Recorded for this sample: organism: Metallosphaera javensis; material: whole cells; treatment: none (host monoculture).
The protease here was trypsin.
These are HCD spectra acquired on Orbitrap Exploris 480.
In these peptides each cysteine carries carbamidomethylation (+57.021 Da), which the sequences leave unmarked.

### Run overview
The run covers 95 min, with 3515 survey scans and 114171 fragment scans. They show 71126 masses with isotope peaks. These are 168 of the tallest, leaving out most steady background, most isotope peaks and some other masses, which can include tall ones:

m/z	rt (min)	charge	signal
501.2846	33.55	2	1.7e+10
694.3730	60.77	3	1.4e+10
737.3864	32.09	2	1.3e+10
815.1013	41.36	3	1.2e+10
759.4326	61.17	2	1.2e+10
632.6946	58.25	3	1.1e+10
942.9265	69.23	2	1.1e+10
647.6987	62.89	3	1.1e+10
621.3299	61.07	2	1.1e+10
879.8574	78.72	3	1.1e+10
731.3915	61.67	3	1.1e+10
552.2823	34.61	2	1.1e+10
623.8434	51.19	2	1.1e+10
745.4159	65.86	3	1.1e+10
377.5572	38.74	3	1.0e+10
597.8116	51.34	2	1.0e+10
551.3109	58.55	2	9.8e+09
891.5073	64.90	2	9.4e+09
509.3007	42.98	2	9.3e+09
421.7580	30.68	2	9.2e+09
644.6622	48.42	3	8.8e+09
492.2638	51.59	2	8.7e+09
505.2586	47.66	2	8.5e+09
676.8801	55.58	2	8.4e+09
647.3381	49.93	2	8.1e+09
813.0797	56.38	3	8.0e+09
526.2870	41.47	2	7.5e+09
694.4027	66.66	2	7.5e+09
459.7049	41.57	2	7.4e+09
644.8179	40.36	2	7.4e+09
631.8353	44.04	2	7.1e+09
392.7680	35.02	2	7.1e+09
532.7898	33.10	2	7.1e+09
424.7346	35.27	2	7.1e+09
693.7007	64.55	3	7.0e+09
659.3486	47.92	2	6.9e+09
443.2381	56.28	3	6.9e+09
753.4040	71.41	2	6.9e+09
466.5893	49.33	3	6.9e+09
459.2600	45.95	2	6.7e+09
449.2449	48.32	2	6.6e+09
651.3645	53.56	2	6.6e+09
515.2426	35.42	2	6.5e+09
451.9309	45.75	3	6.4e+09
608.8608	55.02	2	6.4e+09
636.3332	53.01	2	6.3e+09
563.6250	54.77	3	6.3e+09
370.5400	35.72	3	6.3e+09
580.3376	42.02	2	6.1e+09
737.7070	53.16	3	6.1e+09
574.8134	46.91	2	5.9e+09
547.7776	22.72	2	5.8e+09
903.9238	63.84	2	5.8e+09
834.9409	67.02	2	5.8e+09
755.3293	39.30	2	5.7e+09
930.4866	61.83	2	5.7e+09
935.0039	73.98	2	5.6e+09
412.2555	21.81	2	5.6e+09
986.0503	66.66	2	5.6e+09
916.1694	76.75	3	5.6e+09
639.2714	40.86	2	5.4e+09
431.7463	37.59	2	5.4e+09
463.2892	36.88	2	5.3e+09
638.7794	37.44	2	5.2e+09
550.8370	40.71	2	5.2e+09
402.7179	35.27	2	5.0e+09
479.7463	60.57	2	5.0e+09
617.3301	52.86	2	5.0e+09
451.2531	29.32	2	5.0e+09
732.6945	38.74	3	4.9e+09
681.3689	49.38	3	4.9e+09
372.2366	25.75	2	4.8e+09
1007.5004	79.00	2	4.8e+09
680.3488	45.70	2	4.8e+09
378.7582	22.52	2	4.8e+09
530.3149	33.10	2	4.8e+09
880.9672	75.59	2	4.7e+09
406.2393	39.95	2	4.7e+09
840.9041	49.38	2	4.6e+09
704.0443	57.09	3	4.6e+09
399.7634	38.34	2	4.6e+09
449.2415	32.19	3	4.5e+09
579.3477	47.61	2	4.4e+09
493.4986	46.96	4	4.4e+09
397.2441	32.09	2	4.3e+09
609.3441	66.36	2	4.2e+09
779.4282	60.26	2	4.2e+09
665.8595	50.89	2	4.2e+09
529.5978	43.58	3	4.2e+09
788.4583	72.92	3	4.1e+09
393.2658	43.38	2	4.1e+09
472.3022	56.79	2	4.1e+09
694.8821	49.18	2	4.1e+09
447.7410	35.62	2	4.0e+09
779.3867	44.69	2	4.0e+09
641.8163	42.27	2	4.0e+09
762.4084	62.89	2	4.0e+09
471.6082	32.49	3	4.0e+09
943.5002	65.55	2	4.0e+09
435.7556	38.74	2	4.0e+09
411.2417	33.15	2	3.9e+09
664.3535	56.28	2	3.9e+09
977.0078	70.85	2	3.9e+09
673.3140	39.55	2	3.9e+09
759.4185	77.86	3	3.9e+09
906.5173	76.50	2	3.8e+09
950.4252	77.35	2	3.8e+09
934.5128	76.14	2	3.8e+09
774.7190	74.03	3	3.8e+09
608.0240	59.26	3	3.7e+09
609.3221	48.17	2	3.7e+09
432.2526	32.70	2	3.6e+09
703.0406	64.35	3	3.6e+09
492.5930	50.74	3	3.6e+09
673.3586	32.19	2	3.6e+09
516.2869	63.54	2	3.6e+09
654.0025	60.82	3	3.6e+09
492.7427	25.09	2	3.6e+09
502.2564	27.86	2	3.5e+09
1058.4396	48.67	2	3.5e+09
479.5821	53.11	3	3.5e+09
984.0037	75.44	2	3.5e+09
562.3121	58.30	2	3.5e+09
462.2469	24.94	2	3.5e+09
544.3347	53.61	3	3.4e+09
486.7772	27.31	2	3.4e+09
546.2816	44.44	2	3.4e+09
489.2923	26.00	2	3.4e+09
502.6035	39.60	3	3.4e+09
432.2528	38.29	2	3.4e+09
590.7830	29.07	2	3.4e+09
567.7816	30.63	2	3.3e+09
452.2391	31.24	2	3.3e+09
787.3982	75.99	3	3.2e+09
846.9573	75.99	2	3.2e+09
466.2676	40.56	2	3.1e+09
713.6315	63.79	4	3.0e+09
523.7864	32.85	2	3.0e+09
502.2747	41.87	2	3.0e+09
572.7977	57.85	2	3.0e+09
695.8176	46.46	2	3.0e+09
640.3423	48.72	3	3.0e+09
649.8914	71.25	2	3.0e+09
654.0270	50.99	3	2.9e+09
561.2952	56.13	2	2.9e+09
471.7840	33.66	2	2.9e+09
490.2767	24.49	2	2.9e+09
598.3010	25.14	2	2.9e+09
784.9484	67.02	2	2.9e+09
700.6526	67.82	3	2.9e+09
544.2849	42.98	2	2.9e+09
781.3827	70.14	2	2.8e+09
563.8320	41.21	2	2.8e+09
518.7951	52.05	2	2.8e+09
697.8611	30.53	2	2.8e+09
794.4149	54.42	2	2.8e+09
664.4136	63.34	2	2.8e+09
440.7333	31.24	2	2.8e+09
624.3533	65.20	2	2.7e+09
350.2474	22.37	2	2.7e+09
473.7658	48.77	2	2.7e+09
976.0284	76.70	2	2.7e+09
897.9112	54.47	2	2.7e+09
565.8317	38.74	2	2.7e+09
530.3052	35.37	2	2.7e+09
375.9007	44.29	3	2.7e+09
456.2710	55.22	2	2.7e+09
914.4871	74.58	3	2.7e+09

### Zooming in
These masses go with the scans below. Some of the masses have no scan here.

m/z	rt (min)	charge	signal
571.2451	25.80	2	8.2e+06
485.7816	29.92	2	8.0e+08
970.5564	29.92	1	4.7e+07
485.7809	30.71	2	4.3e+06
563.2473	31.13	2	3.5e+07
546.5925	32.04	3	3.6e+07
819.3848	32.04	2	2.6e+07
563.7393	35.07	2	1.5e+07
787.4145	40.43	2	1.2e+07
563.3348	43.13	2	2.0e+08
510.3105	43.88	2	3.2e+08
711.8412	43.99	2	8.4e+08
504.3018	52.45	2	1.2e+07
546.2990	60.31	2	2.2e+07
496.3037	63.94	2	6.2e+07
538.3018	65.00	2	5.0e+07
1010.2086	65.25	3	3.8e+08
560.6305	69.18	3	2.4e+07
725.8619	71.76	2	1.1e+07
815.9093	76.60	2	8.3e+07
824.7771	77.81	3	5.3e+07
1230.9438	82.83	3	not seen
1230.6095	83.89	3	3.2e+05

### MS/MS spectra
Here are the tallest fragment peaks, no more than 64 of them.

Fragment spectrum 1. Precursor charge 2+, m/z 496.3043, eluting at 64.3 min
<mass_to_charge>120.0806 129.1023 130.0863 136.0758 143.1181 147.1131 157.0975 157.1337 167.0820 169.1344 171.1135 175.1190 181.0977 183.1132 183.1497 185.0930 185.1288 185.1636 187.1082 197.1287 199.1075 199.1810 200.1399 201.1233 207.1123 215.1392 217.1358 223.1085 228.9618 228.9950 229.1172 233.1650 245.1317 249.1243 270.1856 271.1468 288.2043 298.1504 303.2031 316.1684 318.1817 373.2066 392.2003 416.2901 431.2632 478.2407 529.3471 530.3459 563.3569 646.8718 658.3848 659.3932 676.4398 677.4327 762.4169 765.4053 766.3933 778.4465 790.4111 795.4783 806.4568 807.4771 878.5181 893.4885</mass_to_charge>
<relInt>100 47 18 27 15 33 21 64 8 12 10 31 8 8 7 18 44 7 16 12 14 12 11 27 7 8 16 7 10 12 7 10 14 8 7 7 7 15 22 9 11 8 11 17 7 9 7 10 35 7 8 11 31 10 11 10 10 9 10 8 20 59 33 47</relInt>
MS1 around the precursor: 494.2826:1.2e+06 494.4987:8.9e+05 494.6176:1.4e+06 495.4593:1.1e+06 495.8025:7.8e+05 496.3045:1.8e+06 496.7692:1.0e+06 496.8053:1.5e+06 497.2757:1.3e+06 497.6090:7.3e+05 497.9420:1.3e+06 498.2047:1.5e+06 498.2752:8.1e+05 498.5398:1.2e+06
Best match: LAMLFLGVK, high
Marked peaks: 147.1131 (y(1)), 303.2031 (y(3)), 416.2901 (y(4)), 563.3569 (y(5)), 676.4398 (y(6)), 807.4771 (y(7)), 878.5181 (y(8)), 185.1288 (b(2)), 316.1684 (b(3)), 129.1023 (y(1)-H2O), 130.0863 (y(1)-NH3), 157.1337 (a(2)), 143.1181 (internal-LG-CO), 157.0975 (internal-GV), 171.1135 (internal-LG), 217.1358 (internal-ML-CO), 245.1317 (internal-ML), 318.1817 (internal-FLG), 392.2003 (internal-MLF), 431.2632 (internal-LFLG), 120.0806 (imm F)

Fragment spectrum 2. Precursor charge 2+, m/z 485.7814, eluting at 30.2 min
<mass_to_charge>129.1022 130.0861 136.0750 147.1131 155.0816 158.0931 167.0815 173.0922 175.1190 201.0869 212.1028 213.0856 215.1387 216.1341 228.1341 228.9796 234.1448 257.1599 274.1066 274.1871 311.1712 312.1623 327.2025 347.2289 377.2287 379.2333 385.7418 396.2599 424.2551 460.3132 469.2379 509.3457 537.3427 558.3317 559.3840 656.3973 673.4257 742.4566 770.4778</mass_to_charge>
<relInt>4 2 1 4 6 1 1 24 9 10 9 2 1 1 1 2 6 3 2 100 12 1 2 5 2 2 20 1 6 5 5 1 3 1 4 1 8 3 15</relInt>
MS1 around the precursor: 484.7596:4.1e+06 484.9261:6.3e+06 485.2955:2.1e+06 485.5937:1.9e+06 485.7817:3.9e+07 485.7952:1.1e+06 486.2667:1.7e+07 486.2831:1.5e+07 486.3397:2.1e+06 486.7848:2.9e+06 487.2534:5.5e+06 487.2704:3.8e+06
Best match: AEPNVILSK, high
Marked peaks: 147.1131 (y(1)), 234.1448 (y(2)), 347.2289 (y(3)), 460.3132 (y(4)), 559.3840 (y(5)), 673.4257 (y(6)), 770.4778 (y(7)), 385.7418 (y(7) 2+), 201.0869 (b(2)), 129.1022 (y(1)-H2O), 130.0861 (y(1)-NH3), 216.1341 (y(2)-H2O), 656.3973 (y(6)-NH3), 377.2287 (y(7)-NH3 2+), 173.0922 (a(2)), 311.1712 (internal-PNV), 327.2025 (internal-NVI), 424.2551 (internal-PNVI), 537.3427 (internal-PNVIL)

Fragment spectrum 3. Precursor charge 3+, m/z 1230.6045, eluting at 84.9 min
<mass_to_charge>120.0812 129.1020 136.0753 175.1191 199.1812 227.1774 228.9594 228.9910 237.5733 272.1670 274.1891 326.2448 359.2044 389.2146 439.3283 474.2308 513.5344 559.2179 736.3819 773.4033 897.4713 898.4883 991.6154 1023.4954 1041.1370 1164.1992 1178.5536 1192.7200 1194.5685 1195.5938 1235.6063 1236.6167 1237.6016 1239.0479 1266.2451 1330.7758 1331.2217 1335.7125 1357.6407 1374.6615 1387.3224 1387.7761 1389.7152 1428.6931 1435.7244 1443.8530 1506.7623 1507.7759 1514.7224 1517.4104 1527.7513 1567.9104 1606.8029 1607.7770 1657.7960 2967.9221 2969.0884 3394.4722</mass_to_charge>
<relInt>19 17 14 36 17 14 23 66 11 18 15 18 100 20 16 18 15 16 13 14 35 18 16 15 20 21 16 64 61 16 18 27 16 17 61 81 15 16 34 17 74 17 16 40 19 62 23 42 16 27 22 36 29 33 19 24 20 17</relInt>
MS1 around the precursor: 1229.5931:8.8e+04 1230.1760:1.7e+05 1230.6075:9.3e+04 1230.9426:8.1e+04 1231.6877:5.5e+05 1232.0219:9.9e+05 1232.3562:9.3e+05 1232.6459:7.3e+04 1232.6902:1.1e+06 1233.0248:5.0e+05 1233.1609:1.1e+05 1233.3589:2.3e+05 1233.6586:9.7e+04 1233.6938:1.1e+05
Best match: EVGYIVHVYTEVDGTVTGIEVAYGNTFSTLDPSR as its M+1 isotope, fairly high
Marked peaks: 175.1191 (y(1)), 359.2044 (y(3)), 474.2308 (y(4)), 1023.4954 (y(9)), 1194.5685 (y(11)), 1357.6407 (y(12)), 1428.6931 (y(13)), 1527.7513 (y(14)), 1514.7224 (y(28) 2+), 897.4713 (b(8)), 1389.7152 (b(12)), 120.0812 (imm F), 136.0753 (imm Y)

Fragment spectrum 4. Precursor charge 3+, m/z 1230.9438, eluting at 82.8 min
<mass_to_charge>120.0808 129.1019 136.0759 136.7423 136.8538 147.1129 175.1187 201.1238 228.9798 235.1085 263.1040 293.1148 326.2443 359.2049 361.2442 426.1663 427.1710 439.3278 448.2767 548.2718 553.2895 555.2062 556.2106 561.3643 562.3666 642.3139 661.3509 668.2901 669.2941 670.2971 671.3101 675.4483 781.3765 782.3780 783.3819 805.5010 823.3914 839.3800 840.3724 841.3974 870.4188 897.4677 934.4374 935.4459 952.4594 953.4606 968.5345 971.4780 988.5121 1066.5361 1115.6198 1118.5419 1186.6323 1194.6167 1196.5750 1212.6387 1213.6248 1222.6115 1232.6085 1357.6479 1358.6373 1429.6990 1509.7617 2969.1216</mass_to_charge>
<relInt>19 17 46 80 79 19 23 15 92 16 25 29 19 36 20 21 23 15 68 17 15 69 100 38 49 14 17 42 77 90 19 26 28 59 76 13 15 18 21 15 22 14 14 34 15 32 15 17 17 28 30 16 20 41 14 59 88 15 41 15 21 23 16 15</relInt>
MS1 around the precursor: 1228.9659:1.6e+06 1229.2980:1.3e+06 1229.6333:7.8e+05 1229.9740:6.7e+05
Best match: EVGYIVHVYTEVDGTVTGIEVAYGNTFSTLDPSR as its M+2 isotope, low
Marked peaks: 175.1187 (y(1)), 359.2049 (y(3)), 1357.6479 (y(12)), 661.3509 (b(6)), 897.4677 (b(8)), 781.3765 (b(14) 2+), 1509.7617 (y(14)-H2O), 201.1238 (a(2)), 120.0808 (imm F), 136.0759 (imm Y)

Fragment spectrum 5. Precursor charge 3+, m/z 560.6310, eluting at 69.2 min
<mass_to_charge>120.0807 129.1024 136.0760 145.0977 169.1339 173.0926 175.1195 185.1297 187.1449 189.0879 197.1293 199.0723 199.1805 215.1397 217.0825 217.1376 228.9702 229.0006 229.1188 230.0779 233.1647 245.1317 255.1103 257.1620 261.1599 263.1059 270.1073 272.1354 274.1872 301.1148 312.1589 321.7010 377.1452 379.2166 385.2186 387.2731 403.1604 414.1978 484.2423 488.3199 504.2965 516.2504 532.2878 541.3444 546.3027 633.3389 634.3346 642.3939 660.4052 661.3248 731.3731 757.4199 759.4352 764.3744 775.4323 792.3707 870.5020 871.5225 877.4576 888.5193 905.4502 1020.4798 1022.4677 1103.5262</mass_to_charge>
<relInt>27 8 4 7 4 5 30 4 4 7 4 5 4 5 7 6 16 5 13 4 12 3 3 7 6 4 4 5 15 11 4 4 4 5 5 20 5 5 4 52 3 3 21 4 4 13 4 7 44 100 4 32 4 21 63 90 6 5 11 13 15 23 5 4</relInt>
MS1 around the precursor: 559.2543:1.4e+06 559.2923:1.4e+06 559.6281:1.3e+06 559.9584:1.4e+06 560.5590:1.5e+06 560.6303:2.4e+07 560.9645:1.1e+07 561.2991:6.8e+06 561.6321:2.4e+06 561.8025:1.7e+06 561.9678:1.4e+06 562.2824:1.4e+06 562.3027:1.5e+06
Best match: DRLFEMLDTATLVR, high
Marked peaks: 175.1195 (y(1)), 274.1872 (y(2)), 387.2731 (y(3)), 488.3199 (y(4)), 660.4052 (y(6)), 775.4323 (y(7)), 888.5193 (y(8)), 272.1354 (b(2)), 385.2186 (b(3)), 532.2878 (b(4)), 661.3248 (b(5)), 792.3707 (b(6)), 905.4502 (b(7)), 1020.4798 (b(8)), 257.1620 (y(2)-NH3), 541.3444 (y(5)-H2O), 642.3939 (y(6)-H2O), 321.7010 (y(6)-H2O 2+), 757.4199 (y(7)-H2O), 379.2166 (y(7)-H2O 2+), 870.5020 (y(8)-H2O), 255.1103 (b(2)-NH3), 1103.5262 (b(9)-H2O), 504.2965 (a(4)), 633.3389 (a(5)), 764.3744 (a(6)), 877.4576 (a(7)), 145.0977 (internal-TA-CO), 173.0926 (internal-TA), 187.1449 (internal-TL-CO), 189.0879 (internal-DT-CO), 197.1293 (internal-TL-H2O), 199.0723 (internal-DT-H2O), 215.1397 (internal-TL), 217.0825 (internal-DT), 217.1376 (internal-ML-CO), 229.1188 (internal-LD), 233.1647 (internal-LF-CO), 245.1317 (internal-ML), 261.1599 (internal-LF), 546.3027 (internal-RLFE), 120.0807 (imm F)

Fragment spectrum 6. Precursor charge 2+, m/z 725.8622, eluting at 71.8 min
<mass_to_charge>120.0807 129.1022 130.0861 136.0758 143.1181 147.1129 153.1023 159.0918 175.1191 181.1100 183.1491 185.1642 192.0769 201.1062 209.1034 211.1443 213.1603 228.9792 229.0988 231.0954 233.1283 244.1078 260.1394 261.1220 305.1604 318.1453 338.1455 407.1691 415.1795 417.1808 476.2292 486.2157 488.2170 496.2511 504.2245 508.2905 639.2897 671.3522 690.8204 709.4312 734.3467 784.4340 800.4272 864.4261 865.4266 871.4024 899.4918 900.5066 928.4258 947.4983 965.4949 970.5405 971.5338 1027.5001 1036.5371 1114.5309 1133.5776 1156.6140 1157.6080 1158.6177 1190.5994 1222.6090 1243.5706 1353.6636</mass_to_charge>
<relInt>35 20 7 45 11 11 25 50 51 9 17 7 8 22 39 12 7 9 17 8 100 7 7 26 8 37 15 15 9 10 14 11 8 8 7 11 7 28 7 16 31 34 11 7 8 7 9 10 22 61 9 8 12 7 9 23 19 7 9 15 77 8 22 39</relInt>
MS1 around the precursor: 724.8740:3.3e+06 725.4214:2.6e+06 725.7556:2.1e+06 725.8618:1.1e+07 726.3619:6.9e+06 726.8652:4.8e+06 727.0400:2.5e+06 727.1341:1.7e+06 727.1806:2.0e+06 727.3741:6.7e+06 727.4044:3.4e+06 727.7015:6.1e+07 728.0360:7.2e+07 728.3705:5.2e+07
Best match: PYGWYIYSVFR, high
Marked peaks: 175.1191 (y(1)), 508.2905 (y(4)), 671.3522 (y(5)), 784.4340 (y(6)), 947.4983 (y(7)), 1133.5776 (y(8)), 1190.5994 (y(9)), 1353.6636 (y(10)), 261.1220 (b(2)), 318.1453 (b(3)), 504.2245 (b(4)), 305.1604 (y(2)-NH3), 486.2157 (b(4)-H2O), 233.1283 (a(2)), 476.2292 (a(4)), 244.1078 (internal-GW), 407.1691 (internal-YGW), 120.0807 (imm F), 136.0758 (imm Y), 159.0918 (imm W)

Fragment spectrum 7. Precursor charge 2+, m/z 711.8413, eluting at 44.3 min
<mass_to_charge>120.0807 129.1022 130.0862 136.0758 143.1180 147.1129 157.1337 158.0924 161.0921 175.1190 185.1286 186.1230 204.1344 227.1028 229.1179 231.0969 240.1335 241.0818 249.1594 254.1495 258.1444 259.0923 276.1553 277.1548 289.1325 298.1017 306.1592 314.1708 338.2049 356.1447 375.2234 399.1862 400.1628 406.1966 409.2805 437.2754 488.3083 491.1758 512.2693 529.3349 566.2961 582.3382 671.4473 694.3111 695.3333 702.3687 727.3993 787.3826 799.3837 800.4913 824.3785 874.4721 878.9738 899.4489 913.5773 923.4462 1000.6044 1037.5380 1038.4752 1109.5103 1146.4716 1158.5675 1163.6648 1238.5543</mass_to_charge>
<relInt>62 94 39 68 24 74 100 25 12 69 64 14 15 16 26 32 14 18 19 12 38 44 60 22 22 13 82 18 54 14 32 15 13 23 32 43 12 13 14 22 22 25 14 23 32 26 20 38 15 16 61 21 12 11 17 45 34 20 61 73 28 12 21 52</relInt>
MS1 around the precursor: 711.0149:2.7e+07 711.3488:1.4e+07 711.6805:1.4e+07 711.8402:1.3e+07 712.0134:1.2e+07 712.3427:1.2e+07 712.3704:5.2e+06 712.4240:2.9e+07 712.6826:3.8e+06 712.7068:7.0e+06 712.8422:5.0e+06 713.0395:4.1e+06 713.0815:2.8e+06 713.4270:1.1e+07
Best match: ALEADVEEVEYR, high
Marked peaks: 175.1190 (y(1)), 566.2961 (y(4)), 695.3333 (y(5)), 824.3785 (y(6)), 923.4462 (y(7)), 1038.4752 (y(8)), 1109.5103 (y(9)), 1238.5543 (y(10)), 185.1286 (b(2)), 314.1708 (b(3)), 158.0924 (y(1)-NH3), 157.1337 (a(2)), 136.0758 (imm Y)

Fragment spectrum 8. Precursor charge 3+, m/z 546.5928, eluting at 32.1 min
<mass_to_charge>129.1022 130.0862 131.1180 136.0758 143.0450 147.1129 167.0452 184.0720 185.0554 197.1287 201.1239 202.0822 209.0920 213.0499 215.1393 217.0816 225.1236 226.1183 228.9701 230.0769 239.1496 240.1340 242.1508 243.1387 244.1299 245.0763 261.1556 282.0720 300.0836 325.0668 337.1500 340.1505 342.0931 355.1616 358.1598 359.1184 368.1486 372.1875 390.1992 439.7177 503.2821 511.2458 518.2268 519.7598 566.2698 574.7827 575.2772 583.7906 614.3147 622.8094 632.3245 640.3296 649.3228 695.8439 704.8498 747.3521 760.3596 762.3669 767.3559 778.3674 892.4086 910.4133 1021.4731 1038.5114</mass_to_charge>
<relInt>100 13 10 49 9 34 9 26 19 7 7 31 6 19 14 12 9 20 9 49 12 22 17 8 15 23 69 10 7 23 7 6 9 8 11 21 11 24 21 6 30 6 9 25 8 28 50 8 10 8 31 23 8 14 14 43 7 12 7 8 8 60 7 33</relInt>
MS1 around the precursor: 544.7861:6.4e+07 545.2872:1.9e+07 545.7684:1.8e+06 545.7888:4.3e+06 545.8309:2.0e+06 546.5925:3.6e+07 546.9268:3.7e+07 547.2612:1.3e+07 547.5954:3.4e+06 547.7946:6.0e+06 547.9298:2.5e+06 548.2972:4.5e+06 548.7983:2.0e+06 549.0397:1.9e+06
Best match: NN[Deamidated]ELQKYDELENK, medium / N[Deamidated]NELQKYDELENK, very low
Marked peaks for the first candidate: 147.1129 (y(1)), 261.1556 (y(2)), 390.1992 (y(3)), 503.2821 (y(4)), 632.3245 (y(5)), 747.3521 (y(6)), 910.4133 (y(7)), 1038.5114 (y(8)), 519.7598 (y(8) 2+), 583.7906 (y(9) 2+), 640.3296 (y(10) 2+), 704.8498 (y(11) 2+), 762.3669 (y(12) 2+), 230.0769 (b(2)), 359.1184 (b(3)), 129.1022 (y(1)-H2O), 130.0862 (y(1)-NH3), 244.1299 (y(2)-NH3), 372.1875 (y(3)-H2O), 243.1387 (y(4)-H2O 2+), 614.3147 (y(5)-H2O), 892.4086 (y(7)-H2O), 1021.4731 (y(8)-NH3), 511.2458 (y(8)-NH3 2+), 574.7827 (y(9)-H2O 2+), 575.2772 (y(9)-NH3 2+), 695.8439 (y(11)-H2O 2+), 213.0499 (b(2)-NH3), 342.0931 (b(3)-NH3), 202.0822 (a(2)), 217.0816 (internal-N[Deamidated]E-CO), 242.1508 (internal-LQ), 245.0763 (internal-N[Deamidated]E), 340.1505 (internal-N[Deamidated]EL-H2O), 358.1598 (internal-N[Deamidated]EL), 136.0758 (imm Y)

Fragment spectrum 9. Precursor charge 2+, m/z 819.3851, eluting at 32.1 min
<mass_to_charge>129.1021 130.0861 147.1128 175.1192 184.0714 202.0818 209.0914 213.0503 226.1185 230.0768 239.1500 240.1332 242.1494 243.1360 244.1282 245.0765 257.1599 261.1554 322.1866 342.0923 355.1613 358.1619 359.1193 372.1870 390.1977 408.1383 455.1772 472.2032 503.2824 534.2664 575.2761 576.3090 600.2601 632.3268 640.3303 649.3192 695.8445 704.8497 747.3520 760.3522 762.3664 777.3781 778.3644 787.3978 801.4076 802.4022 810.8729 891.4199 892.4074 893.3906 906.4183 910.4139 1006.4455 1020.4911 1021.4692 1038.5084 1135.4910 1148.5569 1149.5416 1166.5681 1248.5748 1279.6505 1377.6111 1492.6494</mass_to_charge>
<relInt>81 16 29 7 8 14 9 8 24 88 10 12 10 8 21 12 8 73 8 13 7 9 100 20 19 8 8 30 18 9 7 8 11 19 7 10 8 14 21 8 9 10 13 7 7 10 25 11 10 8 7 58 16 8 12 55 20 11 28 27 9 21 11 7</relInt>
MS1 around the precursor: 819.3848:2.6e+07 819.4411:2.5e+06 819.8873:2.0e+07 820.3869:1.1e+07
Best match: NN[Deamidated]ELQKYDELENK, fairly high / N[Deamidated]NELQKYDELENK, very low
Marked peaks for the first candidate: 147.1128 (y(1)), 261.1554 (y(2)), 390.1977 (y(3)), 503.2824 (y(4)), 632.3268 (y(5)), 747.3520 (y(6)), 910.4139 (y(7)), 1038.5084 (y(8)), 1166.5681 (y(9)), 1279.6505 (y(10)), 640.3303 (y(10) 2+), 704.8497 (y(11) 2+), 762.3664 (y(12) 2+), 230.0768 (b(2)), 359.1193 (b(3)), 472.2032 (b(4)), 600.2601 (b(5)), 891.4199 (b(7)), 1006.4455 (b(8)), 1135.4910 (b(9)), 1248.5748 (b(10)), 1377.6111 (b(11)), 129.1021 (y(1)-H2O), 130.0861 (y(1)-NH3), 244.1282 (y(2)-NH3), 372.1870 (y(3)-H2O), 892.4074 (y(7)-H2O), 893.3906 (y(7)-NH3), 1020.4911 (y(8)-H2O), 1148.5569 (y(9)-H2O), 1149.5416 (y(9)-NH3), 575.2761 (y(9)-NH3 2+), 695.8445 (y(11)-H2O 2+), 213.0503 (b(2)-NH3), 342.0923 (b(3)-NH3), 455.1772 (b(4)-NH3), 202.0818 (a(2)), 810.8729 (prec-NH3 2+), 242.1494 (internal-LQ), 243.1360 (internal-EL), 245.0765 (internal-N[Deamidated]E), 257.1599 (internal-QK), 358.1619 (internal-N[Deamidated]EL), 408.1383 (internal-YDE)

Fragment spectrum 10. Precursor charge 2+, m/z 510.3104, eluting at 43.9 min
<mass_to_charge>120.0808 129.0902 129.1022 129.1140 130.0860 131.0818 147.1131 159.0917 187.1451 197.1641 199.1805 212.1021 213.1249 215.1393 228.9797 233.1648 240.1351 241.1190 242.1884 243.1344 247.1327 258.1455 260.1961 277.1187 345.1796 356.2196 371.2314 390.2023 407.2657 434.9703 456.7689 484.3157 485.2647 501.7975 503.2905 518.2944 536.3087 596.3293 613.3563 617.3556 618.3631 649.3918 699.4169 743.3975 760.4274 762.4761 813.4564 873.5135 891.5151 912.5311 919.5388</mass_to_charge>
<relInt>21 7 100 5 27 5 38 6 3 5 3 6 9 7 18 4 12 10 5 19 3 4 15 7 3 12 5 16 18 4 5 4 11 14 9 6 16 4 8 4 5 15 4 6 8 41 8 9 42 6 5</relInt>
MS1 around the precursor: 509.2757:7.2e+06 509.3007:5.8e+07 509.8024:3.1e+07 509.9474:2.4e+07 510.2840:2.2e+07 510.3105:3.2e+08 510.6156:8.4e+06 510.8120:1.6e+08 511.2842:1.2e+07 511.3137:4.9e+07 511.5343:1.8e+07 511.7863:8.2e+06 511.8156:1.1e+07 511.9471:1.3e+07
Best match: KELFLELK, high
Marked peaks: 147.1131 (y(1)), 260.1961 (y(2)), 649.3918 (y(5)), 762.4761 (y(6)), 891.5151 (y(7)), 258.1455 (b(2)), 371.2314 (b(3)), 518.2944 (b(4)), 760.4274 (b(6)), 873.5135 (b(7)), 129.1022 (y(1)-H2O), 130.0860 (y(1)-NH3), 242.1884 (y(2)-H2O), 484.3157 (y(4)-H2O), 240.1351 (b(2)-H2O), 241.1190 (b(2)-NH3), 743.3975 (b(6)-NH3), 501.7975 (prec-NH3 2+), 215.1393 (internal-EL-CO), 243.1344 (internal-EL), 356.2196 (internal-LEL), 390.2023 (internal-ELF), 503.2905 (internal-ELFL), 120.0808 (imm F)

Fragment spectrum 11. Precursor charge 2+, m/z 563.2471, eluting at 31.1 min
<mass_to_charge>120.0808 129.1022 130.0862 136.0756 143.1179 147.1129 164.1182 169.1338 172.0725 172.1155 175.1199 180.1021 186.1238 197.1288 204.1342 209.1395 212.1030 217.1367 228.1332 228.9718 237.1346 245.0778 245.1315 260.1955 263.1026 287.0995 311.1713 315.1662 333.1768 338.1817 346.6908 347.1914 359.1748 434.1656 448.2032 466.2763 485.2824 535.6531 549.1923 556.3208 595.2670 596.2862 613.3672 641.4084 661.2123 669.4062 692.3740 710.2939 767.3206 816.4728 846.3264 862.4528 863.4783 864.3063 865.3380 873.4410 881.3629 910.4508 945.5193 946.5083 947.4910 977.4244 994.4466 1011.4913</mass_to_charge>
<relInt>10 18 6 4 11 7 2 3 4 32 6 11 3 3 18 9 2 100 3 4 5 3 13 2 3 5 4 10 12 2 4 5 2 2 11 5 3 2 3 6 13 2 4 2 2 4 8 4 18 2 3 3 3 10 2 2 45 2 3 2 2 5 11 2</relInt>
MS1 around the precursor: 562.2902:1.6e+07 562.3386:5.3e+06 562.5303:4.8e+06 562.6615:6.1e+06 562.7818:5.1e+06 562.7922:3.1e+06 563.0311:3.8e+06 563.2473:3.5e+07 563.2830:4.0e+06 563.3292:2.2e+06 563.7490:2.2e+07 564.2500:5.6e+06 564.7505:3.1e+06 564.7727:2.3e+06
Best match: MLNGDFDEGK, high
Marked peaks: 147.1129 (y(1)), 204.1342 (y(2)), 333.1768 (y(3)), 448.2032 (y(4)), 595.2670 (y(5)), 710.2939 (y(6)), 767.3206 (y(7)), 881.3629 (y(8)), 994.4466 (y(9)), 245.1315 (b(2)), 359.1748 (b(3)), 129.1022 (y(1)-H2O), 130.0862 (y(1)-NH3), 186.1238 (y(2)-H2O), 315.1662 (y(3)-H2O), 977.4244 (y(9)-NH3), 217.1367 (a(2)), 172.0725 (internal-NG), 228.1332 (internal-LN), 245.0778 (internal-DE), 263.1026 (internal-DF), 287.0995 (internal-NGD), 434.1656 (internal-NGDF), 120.0808 (imm F)

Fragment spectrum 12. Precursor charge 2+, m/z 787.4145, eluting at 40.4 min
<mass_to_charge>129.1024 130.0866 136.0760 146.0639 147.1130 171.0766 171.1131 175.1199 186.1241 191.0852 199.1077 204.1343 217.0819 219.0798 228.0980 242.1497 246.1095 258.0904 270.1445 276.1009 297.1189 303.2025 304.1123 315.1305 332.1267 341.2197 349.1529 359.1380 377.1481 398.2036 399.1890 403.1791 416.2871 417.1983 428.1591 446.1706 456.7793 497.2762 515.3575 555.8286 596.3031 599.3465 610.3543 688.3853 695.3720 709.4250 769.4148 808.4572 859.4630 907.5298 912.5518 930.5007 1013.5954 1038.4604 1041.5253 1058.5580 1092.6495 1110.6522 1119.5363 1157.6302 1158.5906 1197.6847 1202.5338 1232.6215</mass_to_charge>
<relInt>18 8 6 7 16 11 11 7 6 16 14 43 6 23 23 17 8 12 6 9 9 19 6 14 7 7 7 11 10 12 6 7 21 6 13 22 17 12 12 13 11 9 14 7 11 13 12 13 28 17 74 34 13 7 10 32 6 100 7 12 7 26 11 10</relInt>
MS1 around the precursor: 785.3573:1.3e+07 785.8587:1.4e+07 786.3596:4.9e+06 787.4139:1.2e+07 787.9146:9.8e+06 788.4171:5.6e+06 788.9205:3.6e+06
Best match: MSGTSPTPSNVVLVGK, high
Marked peaks: 147.1130 (y(1)), 204.1343 (y(2)), 303.2025 (y(3)), 416.2871 (y(4)), 515.3575 (y(5)), 912.5518 (y(9)), 456.7793 (y(9) 2+), 1013.5954 (y(10)), 1110.6522 (y(11)), 555.8286 (y(11) 2+), 1197.6847 (y(12)), 599.3465 (y(12) 2+), 219.0798 (b(2)), 276.1009 (b(3)), 377.1481 (b(4)), 129.1024 (y(1)-H2O), 130.0866 (y(1)-NH3), 186.1241 (y(2)-H2O), 1092.6495 (y(11)-H2O), 258.0904 (b(3)-H2O), 359.1380 (b(4)-H2O), 446.1706 (b(5)-H2O), 191.0852 (a(2)), 349.1529 (a(4)), 171.1131 (internal-PT-CO), 199.1077 (internal-PT), 228.0980 (internal-SGT-H2O), 246.1095 (internal-SGT), 398.2036 (internal-PSNV), 596.3031 (internal-PTPSNV), 610.3543 (internal-PSNVVL)
Probably co-isolated: ISSEVQAGNLVEATR, charge 2, m/z 787.41; its peaks: 175.1199 (y(1)), 417.1983 (b(4)), 859.4630 (y(8)), 930.5007 (y(9)), 1058.5580 (y(10)), 1157.6302 (y(11))

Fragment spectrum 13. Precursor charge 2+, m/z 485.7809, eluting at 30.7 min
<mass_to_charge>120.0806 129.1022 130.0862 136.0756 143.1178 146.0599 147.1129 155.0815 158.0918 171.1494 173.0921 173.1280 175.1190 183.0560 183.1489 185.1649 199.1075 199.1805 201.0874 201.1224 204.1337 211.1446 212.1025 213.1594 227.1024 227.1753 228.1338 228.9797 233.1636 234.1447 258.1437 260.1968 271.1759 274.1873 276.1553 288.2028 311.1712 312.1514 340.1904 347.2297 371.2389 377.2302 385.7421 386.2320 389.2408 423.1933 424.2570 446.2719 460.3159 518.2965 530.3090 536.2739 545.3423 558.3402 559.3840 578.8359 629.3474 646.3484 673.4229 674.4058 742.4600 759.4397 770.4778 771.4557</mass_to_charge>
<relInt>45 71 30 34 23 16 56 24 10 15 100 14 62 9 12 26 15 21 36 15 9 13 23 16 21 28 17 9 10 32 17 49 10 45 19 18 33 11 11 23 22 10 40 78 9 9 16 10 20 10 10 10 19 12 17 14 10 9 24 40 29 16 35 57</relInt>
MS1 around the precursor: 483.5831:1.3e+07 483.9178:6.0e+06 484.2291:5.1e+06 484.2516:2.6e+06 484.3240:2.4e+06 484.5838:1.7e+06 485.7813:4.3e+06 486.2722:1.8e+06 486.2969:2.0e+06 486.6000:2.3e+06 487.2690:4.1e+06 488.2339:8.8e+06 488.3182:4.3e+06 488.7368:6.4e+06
Same precursor as scan 2. Shared peaks include scan 2's y(1), y(2), y(3), y(4), y(5), y(6), y(7) and y(7) 2+.
Best match: AEPNVILSK, high
Marked peaks: 147.1129 (y(1)), 234.1447 (y(2)), 347.2297 (y(3)), 460.3159 (y(4)), 559.3840 (y(5)), 673.4229 (y(6)), 770.4778 (y(7)), 385.7421 (y(7) 2+), 201.0874 (b(2)), 129.1022 (y(1)-H2O), 130.0862 (y(1)-NH3), 377.2302 (y(7)-NH3 2+), 173.0921 (a(2)), 311.1712 (internal-PNV), 424.2570 (internal-PNVI)

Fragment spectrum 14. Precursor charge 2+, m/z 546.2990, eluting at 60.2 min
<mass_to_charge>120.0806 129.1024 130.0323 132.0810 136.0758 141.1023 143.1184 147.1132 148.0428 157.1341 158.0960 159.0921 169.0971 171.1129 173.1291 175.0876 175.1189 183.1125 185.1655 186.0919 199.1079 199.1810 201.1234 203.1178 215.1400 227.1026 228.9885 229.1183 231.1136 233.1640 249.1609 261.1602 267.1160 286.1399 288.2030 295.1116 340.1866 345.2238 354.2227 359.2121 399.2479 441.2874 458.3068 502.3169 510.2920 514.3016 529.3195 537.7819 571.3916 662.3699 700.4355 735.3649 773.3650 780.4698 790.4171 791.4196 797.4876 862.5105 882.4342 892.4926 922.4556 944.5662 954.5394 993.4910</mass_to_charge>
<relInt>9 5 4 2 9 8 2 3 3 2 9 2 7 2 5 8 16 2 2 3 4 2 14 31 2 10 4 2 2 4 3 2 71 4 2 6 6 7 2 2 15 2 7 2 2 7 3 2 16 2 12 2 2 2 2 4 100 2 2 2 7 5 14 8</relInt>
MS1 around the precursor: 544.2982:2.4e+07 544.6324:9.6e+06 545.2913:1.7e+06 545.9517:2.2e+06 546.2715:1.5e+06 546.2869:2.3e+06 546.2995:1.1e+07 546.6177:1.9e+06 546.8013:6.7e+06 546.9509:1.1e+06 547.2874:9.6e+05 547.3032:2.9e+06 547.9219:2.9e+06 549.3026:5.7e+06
Best match: M[Oxidation]FPELLGIR, high
Marked peaks: 175.1189 (y(1)), 288.2030 (y(2)), 345.2238 (y(3)), 458.3068 (y(4)), 571.3916 (y(5)), 700.4355 (y(6)), 797.4876 (y(7)), 399.2479 (y(7) 2+), 295.1116 (b(2)), 231.1136 (b(2)-CH4SO), 267.1160 (a(2)), 514.3016 (prec-CH4SO 2+), 537.7819 (prec-NH3 2+), 143.1184 (internal-LG-CO), 171.1129 (internal-LG), 199.1079 (internal-PE-CO), 227.1026 (internal-PE), 340.1866 (internal-PEL), 510.2920 (internal-PELLG), 120.0806 (imm F)

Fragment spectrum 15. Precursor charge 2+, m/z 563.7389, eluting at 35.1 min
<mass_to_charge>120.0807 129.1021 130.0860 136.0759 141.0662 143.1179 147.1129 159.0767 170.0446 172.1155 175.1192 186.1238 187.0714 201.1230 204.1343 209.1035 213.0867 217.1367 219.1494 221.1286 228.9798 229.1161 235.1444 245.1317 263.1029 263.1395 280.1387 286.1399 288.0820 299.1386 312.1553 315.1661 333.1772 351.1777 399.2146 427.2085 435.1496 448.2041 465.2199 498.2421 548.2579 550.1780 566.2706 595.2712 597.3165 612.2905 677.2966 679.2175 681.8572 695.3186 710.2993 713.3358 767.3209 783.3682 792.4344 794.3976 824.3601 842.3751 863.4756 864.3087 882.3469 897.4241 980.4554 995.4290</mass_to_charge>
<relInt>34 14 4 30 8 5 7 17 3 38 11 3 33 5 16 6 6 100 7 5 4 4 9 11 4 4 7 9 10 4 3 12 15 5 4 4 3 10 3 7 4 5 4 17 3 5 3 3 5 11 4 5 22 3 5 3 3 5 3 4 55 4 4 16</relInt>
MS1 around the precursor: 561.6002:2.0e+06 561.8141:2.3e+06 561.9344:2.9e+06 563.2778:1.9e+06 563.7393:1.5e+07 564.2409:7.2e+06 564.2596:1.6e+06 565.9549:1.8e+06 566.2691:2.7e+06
Relative to scan 11, this peptide measures about 0.98 Da heavier. Shared peaks include scan 11's b(2), y(1), y(2), y(3), y(4), y(5), y(6) and y(7). Moved by the same mass: that scan's y(8) to 882.3469, y(9) to 995.4290.
Best match: MLN[Deamidated]GDFDEGK, high
Marked peaks: 147.1129 (y(1)), 204.1343 (y(2)), 333.1772 (y(3)), 448.2041 (y(4)), 595.2712 (y(5)), 710.2993 (y(6)), 767.3209 (y(7)), 882.3469 (y(8)), 995.4290 (y(9)), 245.1317 (b(2)), 129.1021 (y(1)-H2O), 130.0860 (y(1)-NH3), 186.1238 (y(2)-H2O), 315.1661 (y(3)-H2O), 217.1367 (a(2)), 159.0767 (internal-EG-CO), 187.0714 (internal-EG), 201.1230 (internal-LN[Deamidated]-CO), 229.1161 (internal-LN[Deamidated]), 263.1029 (internal-DF), 286.1399 (internal-LN[Deamidated]G), 288.0820 (internal-N[Deamidated]GD), 435.1496 (internal-N[Deamidated]GDF), 120.0807 (imm F)

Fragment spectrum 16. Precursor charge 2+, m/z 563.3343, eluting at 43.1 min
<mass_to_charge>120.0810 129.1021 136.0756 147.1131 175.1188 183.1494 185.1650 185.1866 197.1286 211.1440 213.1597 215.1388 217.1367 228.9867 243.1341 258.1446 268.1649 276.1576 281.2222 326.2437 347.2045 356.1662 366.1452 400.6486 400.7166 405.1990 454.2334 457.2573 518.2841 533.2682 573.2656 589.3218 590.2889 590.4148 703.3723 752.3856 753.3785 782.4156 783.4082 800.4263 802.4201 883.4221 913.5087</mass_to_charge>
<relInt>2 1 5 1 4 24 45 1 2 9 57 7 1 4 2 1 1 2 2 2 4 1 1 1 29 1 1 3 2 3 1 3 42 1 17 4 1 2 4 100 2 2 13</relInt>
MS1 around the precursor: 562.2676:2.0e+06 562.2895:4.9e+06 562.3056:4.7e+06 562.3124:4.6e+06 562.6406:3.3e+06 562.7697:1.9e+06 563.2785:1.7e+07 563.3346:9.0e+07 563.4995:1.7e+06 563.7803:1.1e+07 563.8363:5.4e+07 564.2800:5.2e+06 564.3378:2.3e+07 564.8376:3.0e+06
Best match: VIIPIGGEATR, high
Marked peaks: 175.1188 (y(1)), 347.2045 (y(3)), 533.2682 (y(5)), 590.2889 (y(6)), 703.3723 (y(7)), 800.4263 (y(8)), 400.7166 (y(8) 2+), 913.5087 (y(9)), 457.2573 (y(9) 2+), 213.1597 (b(2)), 326.2437 (b(3)), 573.2656 (y(6)-NH3), 782.4156 (y(8)-H2O), 185.1650 (a(2)), 183.1494 (internal-IP-CO), 211.1440 (internal-IP), 268.1649 (internal-PIG)

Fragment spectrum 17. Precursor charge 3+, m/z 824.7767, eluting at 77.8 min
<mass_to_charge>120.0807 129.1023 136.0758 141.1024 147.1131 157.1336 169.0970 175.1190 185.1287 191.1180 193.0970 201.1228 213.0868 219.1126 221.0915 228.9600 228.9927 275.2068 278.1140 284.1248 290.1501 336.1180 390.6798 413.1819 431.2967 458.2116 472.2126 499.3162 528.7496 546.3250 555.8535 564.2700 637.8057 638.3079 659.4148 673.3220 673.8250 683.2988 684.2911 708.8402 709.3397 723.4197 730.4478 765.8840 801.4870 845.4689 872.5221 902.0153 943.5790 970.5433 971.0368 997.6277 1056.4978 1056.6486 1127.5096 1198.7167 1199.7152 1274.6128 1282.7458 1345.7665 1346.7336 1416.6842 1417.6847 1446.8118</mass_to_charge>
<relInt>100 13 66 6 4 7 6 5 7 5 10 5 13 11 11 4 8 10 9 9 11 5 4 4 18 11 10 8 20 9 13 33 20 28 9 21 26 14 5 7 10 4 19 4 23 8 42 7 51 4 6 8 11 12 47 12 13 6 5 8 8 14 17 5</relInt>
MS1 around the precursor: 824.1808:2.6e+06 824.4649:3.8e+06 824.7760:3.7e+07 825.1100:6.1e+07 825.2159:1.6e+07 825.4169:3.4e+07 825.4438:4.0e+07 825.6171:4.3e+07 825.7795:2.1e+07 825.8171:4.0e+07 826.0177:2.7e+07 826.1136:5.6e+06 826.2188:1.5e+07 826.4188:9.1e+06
Best match: APDPSTNPYLAFAAIAAAALDGVKK, fairly high
Marked peaks: 147.1131 (y(1)), 275.2068 (y(2)), 431.2967 (y(4)), 546.3250 (y(5)), 659.4148 (y(6)), 730.4478 (y(7)), 801.4870 (y(8)), 872.5221 (y(9)), 1056.6486 (y(11)), 1198.7167 (y(13)), 1345.7665 (y(14)), 169.0970 (b(2)), 284.1248 (b(3)), 683.2988 (b(7)), 1056.4978 (b(10)), 1274.6128 (b(12)), 1416.6842 (b(14)), 129.1023 (y(1)-H2O), 141.1024 (a(2)), 157.1336 (internal-LA-CO), 185.1287 (internal-LA), 191.1180 (internal-AF-CO), 213.0868 (internal-PD), 219.1126 (internal-AF), 290.1501 (internal-AFA), 120.0807 (imm F), 136.0758 (imm Y), 1199.7152 (y(13) M+1), 1417.6847 (b(14) M+1)

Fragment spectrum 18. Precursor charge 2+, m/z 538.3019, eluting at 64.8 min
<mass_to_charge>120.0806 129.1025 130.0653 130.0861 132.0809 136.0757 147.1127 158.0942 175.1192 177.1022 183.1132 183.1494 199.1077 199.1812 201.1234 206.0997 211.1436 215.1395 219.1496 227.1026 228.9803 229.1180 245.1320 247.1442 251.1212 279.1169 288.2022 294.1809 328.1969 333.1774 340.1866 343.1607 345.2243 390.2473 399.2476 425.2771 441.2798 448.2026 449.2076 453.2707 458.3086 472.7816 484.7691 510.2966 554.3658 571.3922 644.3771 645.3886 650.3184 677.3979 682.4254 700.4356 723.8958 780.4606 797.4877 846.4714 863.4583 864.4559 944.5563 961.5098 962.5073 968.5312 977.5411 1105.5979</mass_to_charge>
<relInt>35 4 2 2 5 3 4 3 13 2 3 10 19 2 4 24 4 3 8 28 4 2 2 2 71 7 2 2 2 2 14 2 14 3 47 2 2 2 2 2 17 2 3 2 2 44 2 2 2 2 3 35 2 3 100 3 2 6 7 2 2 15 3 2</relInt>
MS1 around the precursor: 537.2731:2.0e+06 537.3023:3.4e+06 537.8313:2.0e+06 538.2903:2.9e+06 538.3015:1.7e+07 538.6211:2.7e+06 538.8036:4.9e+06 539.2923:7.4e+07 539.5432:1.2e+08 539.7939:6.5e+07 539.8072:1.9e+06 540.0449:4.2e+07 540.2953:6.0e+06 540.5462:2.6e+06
Relative to scan 14, this peptide measures about 15.99 Da lighter. Shared peaks include that scan's y(1), y(2), y(3), y(4), y(5), y(6), y(7) and y(7) 2+. Shifted by that mass: that scan's b(2) to 279.1169.
Best match: MFPELLGIR, high
Marked peaks: 175.1192 (y(1)), 288.2022 (y(2)), 345.2243 (y(3)), 458.3086 (y(4)), 571.3922 (y(5)), 700.4356 (y(6)), 797.4877 (y(7)), 399.2476 (y(7) 2+), 944.5563 (y(8)), 472.7816 (y(8) 2+), 279.1169 (b(2)), 158.0942 (y(1)-NH3), 328.1969 (y(3)-NH3), 441.2798 (y(4)-NH3), 554.3658 (y(5)-NH3), 682.4254 (y(6)-H2O), 780.4606 (y(7)-NH3), 251.1212 (a(2)), 199.1077 (internal-PE-CO), 227.1026 (internal-PE), 340.1866 (internal-PEL), 453.2707 (internal-PELL), 120.0806 (imm F)

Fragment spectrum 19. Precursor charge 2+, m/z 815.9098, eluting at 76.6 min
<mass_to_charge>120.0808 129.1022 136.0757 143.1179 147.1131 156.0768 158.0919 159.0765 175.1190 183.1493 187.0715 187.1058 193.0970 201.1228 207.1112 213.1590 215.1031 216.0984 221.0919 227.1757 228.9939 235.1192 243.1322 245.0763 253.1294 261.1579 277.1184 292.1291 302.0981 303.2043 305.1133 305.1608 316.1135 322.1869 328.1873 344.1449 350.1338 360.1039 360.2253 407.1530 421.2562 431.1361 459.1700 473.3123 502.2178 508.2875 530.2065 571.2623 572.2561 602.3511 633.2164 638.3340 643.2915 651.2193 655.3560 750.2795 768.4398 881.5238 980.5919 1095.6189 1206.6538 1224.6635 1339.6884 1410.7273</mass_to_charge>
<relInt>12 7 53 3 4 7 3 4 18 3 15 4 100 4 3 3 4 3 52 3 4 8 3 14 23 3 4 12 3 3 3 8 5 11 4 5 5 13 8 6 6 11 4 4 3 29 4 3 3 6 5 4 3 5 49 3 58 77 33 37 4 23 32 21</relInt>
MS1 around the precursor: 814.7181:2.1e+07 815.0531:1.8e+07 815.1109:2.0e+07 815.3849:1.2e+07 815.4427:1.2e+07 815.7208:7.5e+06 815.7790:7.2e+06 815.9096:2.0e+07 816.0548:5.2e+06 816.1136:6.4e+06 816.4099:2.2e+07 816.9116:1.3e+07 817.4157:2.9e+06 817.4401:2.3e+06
Best match: GYADEDVLLFSVFR, high
Marked peaks: 175.1190 (y(1)), 322.1869 (y(2)), 421.2562 (y(3)), 508.2875 (y(4)), 655.3560 (y(5)), 768.4398 (y(6)), 881.5238 (y(7)), 980.5919 (y(8)), 1095.6189 (y(9)), 1224.6635 (y(10)), 1339.6884 (y(11)), 1410.7273 (y(12)), 221.0919 (b(2)), 292.1291 (b(3)), 407.1530 (b(4)), 651.2193 (b(6)), 158.0919 (y(1)-NH3), 305.1608 (y(2)-NH3), 638.3340 (y(5)-NH3), 1206.6538 (y(10)-H2O), 633.2164 (b(6)-H2O), 193.0970 (a(2)), 159.0765 (internal-AD-CO), 187.0715 (internal-AD), 187.1058 (internal-SV), 213.1590 (internal-VL), 215.1031 (internal-DV), 227.1757 (internal-LL), 245.0763 (internal-DE), 261.1579 (internal-LF), 316.1135 (internal-ADE), 328.1873 (internal-DVL), 344.1449 (internal-EDV), 350.1338 (internal-YAD), 360.1039 (internal-DED), 459.1700 (internal-DEDV), 473.3123 (internal-VLLF), 120.0808 (imm F), 136.0757 (imm Y)

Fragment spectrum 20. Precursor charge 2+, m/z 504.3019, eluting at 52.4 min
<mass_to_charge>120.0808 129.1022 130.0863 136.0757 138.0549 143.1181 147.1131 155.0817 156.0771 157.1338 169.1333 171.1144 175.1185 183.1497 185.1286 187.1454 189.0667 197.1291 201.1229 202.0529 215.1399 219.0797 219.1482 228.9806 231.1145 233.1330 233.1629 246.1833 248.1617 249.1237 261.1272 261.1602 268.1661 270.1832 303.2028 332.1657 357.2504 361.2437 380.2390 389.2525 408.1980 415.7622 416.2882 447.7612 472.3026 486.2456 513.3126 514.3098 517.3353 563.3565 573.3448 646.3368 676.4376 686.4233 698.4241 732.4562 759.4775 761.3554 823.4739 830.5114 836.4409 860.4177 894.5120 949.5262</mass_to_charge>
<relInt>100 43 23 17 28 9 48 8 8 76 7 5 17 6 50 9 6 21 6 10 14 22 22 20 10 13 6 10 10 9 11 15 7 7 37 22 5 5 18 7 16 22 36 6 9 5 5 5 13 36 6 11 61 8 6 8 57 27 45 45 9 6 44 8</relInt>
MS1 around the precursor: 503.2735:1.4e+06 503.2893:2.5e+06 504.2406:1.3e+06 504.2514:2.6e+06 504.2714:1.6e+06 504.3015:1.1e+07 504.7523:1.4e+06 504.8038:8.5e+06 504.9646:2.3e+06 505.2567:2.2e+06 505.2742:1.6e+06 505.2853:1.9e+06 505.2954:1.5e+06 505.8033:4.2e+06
Against scan 1, the neutral mass is about 16.00 Da heavier. Shared peaks include scan 1's b(2), y(1), y(3), y(4), y(5) and y(6). Moved by the same mass: scan 1's b(3) to 332.1657, y(7) to 823.4739, y(8) to 894.5120.
Best match: LAM[Oxidation]LFLGVK, high
Marked peaks: 147.1131 (y(1)), 246.1833 (y(2)), 303.2028 (y(3)), 416.2882 (y(4)), 563.3565 (y(5)), 676.4376 (y(6)), 823.4739 (y(7)), 894.5120 (y(8)), 447.7612 (y(8) 2+), 185.1286 (b(2)), 332.1657 (b(3)), 129.1022 (y(1)-H2O), 130.0863 (y(1)-NH3), 759.4775 (y(7)-CH4SO), 830.5114 (y(8)-CH4SO), 415.7622 (y(8)-CH4SO 2+), 268.1661 (b(3)-CH4SO), 698.4241 (b(7)-CH4SO), 157.1338 (a(2)), 472.3026 (prec-CH4SO 2+), 143.1181 (internal-LG-CO), 171.1144 (internal-LG), 219.0797 (internal-AM[Oxidation]), 233.1330 (internal-M[Oxidation]L-CO), 261.1272 (internal-M[Oxidation]L), 261.1602 (internal-LF), 270.1832 (internal-LGV), 408.1980 (internal-M[Oxidation]LF), 120.0808 (imm F)

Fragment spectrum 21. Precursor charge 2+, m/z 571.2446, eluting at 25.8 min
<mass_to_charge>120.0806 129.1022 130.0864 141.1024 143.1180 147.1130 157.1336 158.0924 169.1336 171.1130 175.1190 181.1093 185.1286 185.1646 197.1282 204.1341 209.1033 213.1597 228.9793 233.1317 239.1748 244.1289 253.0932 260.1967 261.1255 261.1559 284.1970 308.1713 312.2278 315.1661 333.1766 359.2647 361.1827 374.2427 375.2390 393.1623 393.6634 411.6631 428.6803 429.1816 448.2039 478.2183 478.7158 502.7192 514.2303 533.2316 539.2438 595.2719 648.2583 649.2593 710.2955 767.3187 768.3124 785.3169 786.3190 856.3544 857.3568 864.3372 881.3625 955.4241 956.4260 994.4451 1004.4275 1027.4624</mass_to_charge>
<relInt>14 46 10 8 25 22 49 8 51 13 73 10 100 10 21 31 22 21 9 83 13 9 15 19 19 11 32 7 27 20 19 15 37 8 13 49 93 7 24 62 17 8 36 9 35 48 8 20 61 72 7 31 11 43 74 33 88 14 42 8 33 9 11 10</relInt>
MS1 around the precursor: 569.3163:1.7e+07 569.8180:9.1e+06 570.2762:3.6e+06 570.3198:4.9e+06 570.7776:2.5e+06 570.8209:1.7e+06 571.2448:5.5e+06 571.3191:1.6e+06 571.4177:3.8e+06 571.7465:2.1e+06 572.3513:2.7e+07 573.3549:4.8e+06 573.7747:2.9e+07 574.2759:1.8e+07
Compared with scan 11, the neutral mass is about 15.99 Da heavier. Shared peaks include that scan's y(2), y(3), y(4), y(5), y(6), y(7), y(8) and y(9). Shifted by that mass: that scan's b(2) to 261.1255.
Best match: M[Oxidation]LNGDFDEGK, high
Marked peaks: 147.1130 (y(1)), 204.1341 (y(2)), 333.1766 (y(3)), 448.2039 (y(4)), 595.2719 (y(5)), 710.2955 (y(6)), 767.3187 (y(7)), 881.3625 (y(8)), 994.4451 (y(9)), 261.1255 (b(2)), 129.1022 (y(1)-H2O), 130.0864 (y(1)-NH3), 315.1661 (y(3)-H2O), 864.3372 (y(8)-NH3), 197.1282 (b(2)-CH4SO), 233.1317 (a(2)), 539.2438 (prec-CH4SO 2+), 120.0806 (imm F)

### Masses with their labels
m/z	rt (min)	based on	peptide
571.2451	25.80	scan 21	M[Oxidation]LNGDFDEGK
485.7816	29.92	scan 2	AEPNVILSK
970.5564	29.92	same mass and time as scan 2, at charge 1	AEPNVILSK
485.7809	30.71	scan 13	AEPNVILSK
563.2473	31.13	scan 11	MLNGDFDEGK
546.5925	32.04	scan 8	NN[Deamidated]ELQKYDELENK (site uncertain)
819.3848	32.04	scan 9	NN[Deamidated]ELQKYDELENK (site uncertain)
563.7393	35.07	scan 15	MLN[Deamidated]GDFDEGK
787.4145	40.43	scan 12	MSGTSPTPSNVVLVGK
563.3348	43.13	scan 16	VIIPIGGEATR
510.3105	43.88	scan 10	KELFLELK
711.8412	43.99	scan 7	ALEADVEEVEYR
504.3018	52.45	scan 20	LAM[Oxidation]LFLGVK
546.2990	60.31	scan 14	M[Oxidation]FPELLGIR
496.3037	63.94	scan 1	LAMLFLGVK
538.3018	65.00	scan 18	MFPELLGIR
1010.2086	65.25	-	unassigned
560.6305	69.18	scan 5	DRLFEMLDTATLVR
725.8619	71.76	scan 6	PYGWYIYSVFR
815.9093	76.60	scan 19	GYADEDVLLFSVFR
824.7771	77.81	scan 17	APDPSTNPYLAFAAIAAAALDGVKK
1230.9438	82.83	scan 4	EVGYIVHVYTEVDGTVTGIEVAYGNTFSTLDPSR as its M+2 isotope (uncertain)
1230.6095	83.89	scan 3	EVGYIVHVYTEVDGTVTGIEVAYGNTFSTLDPSR as its M+1 isotope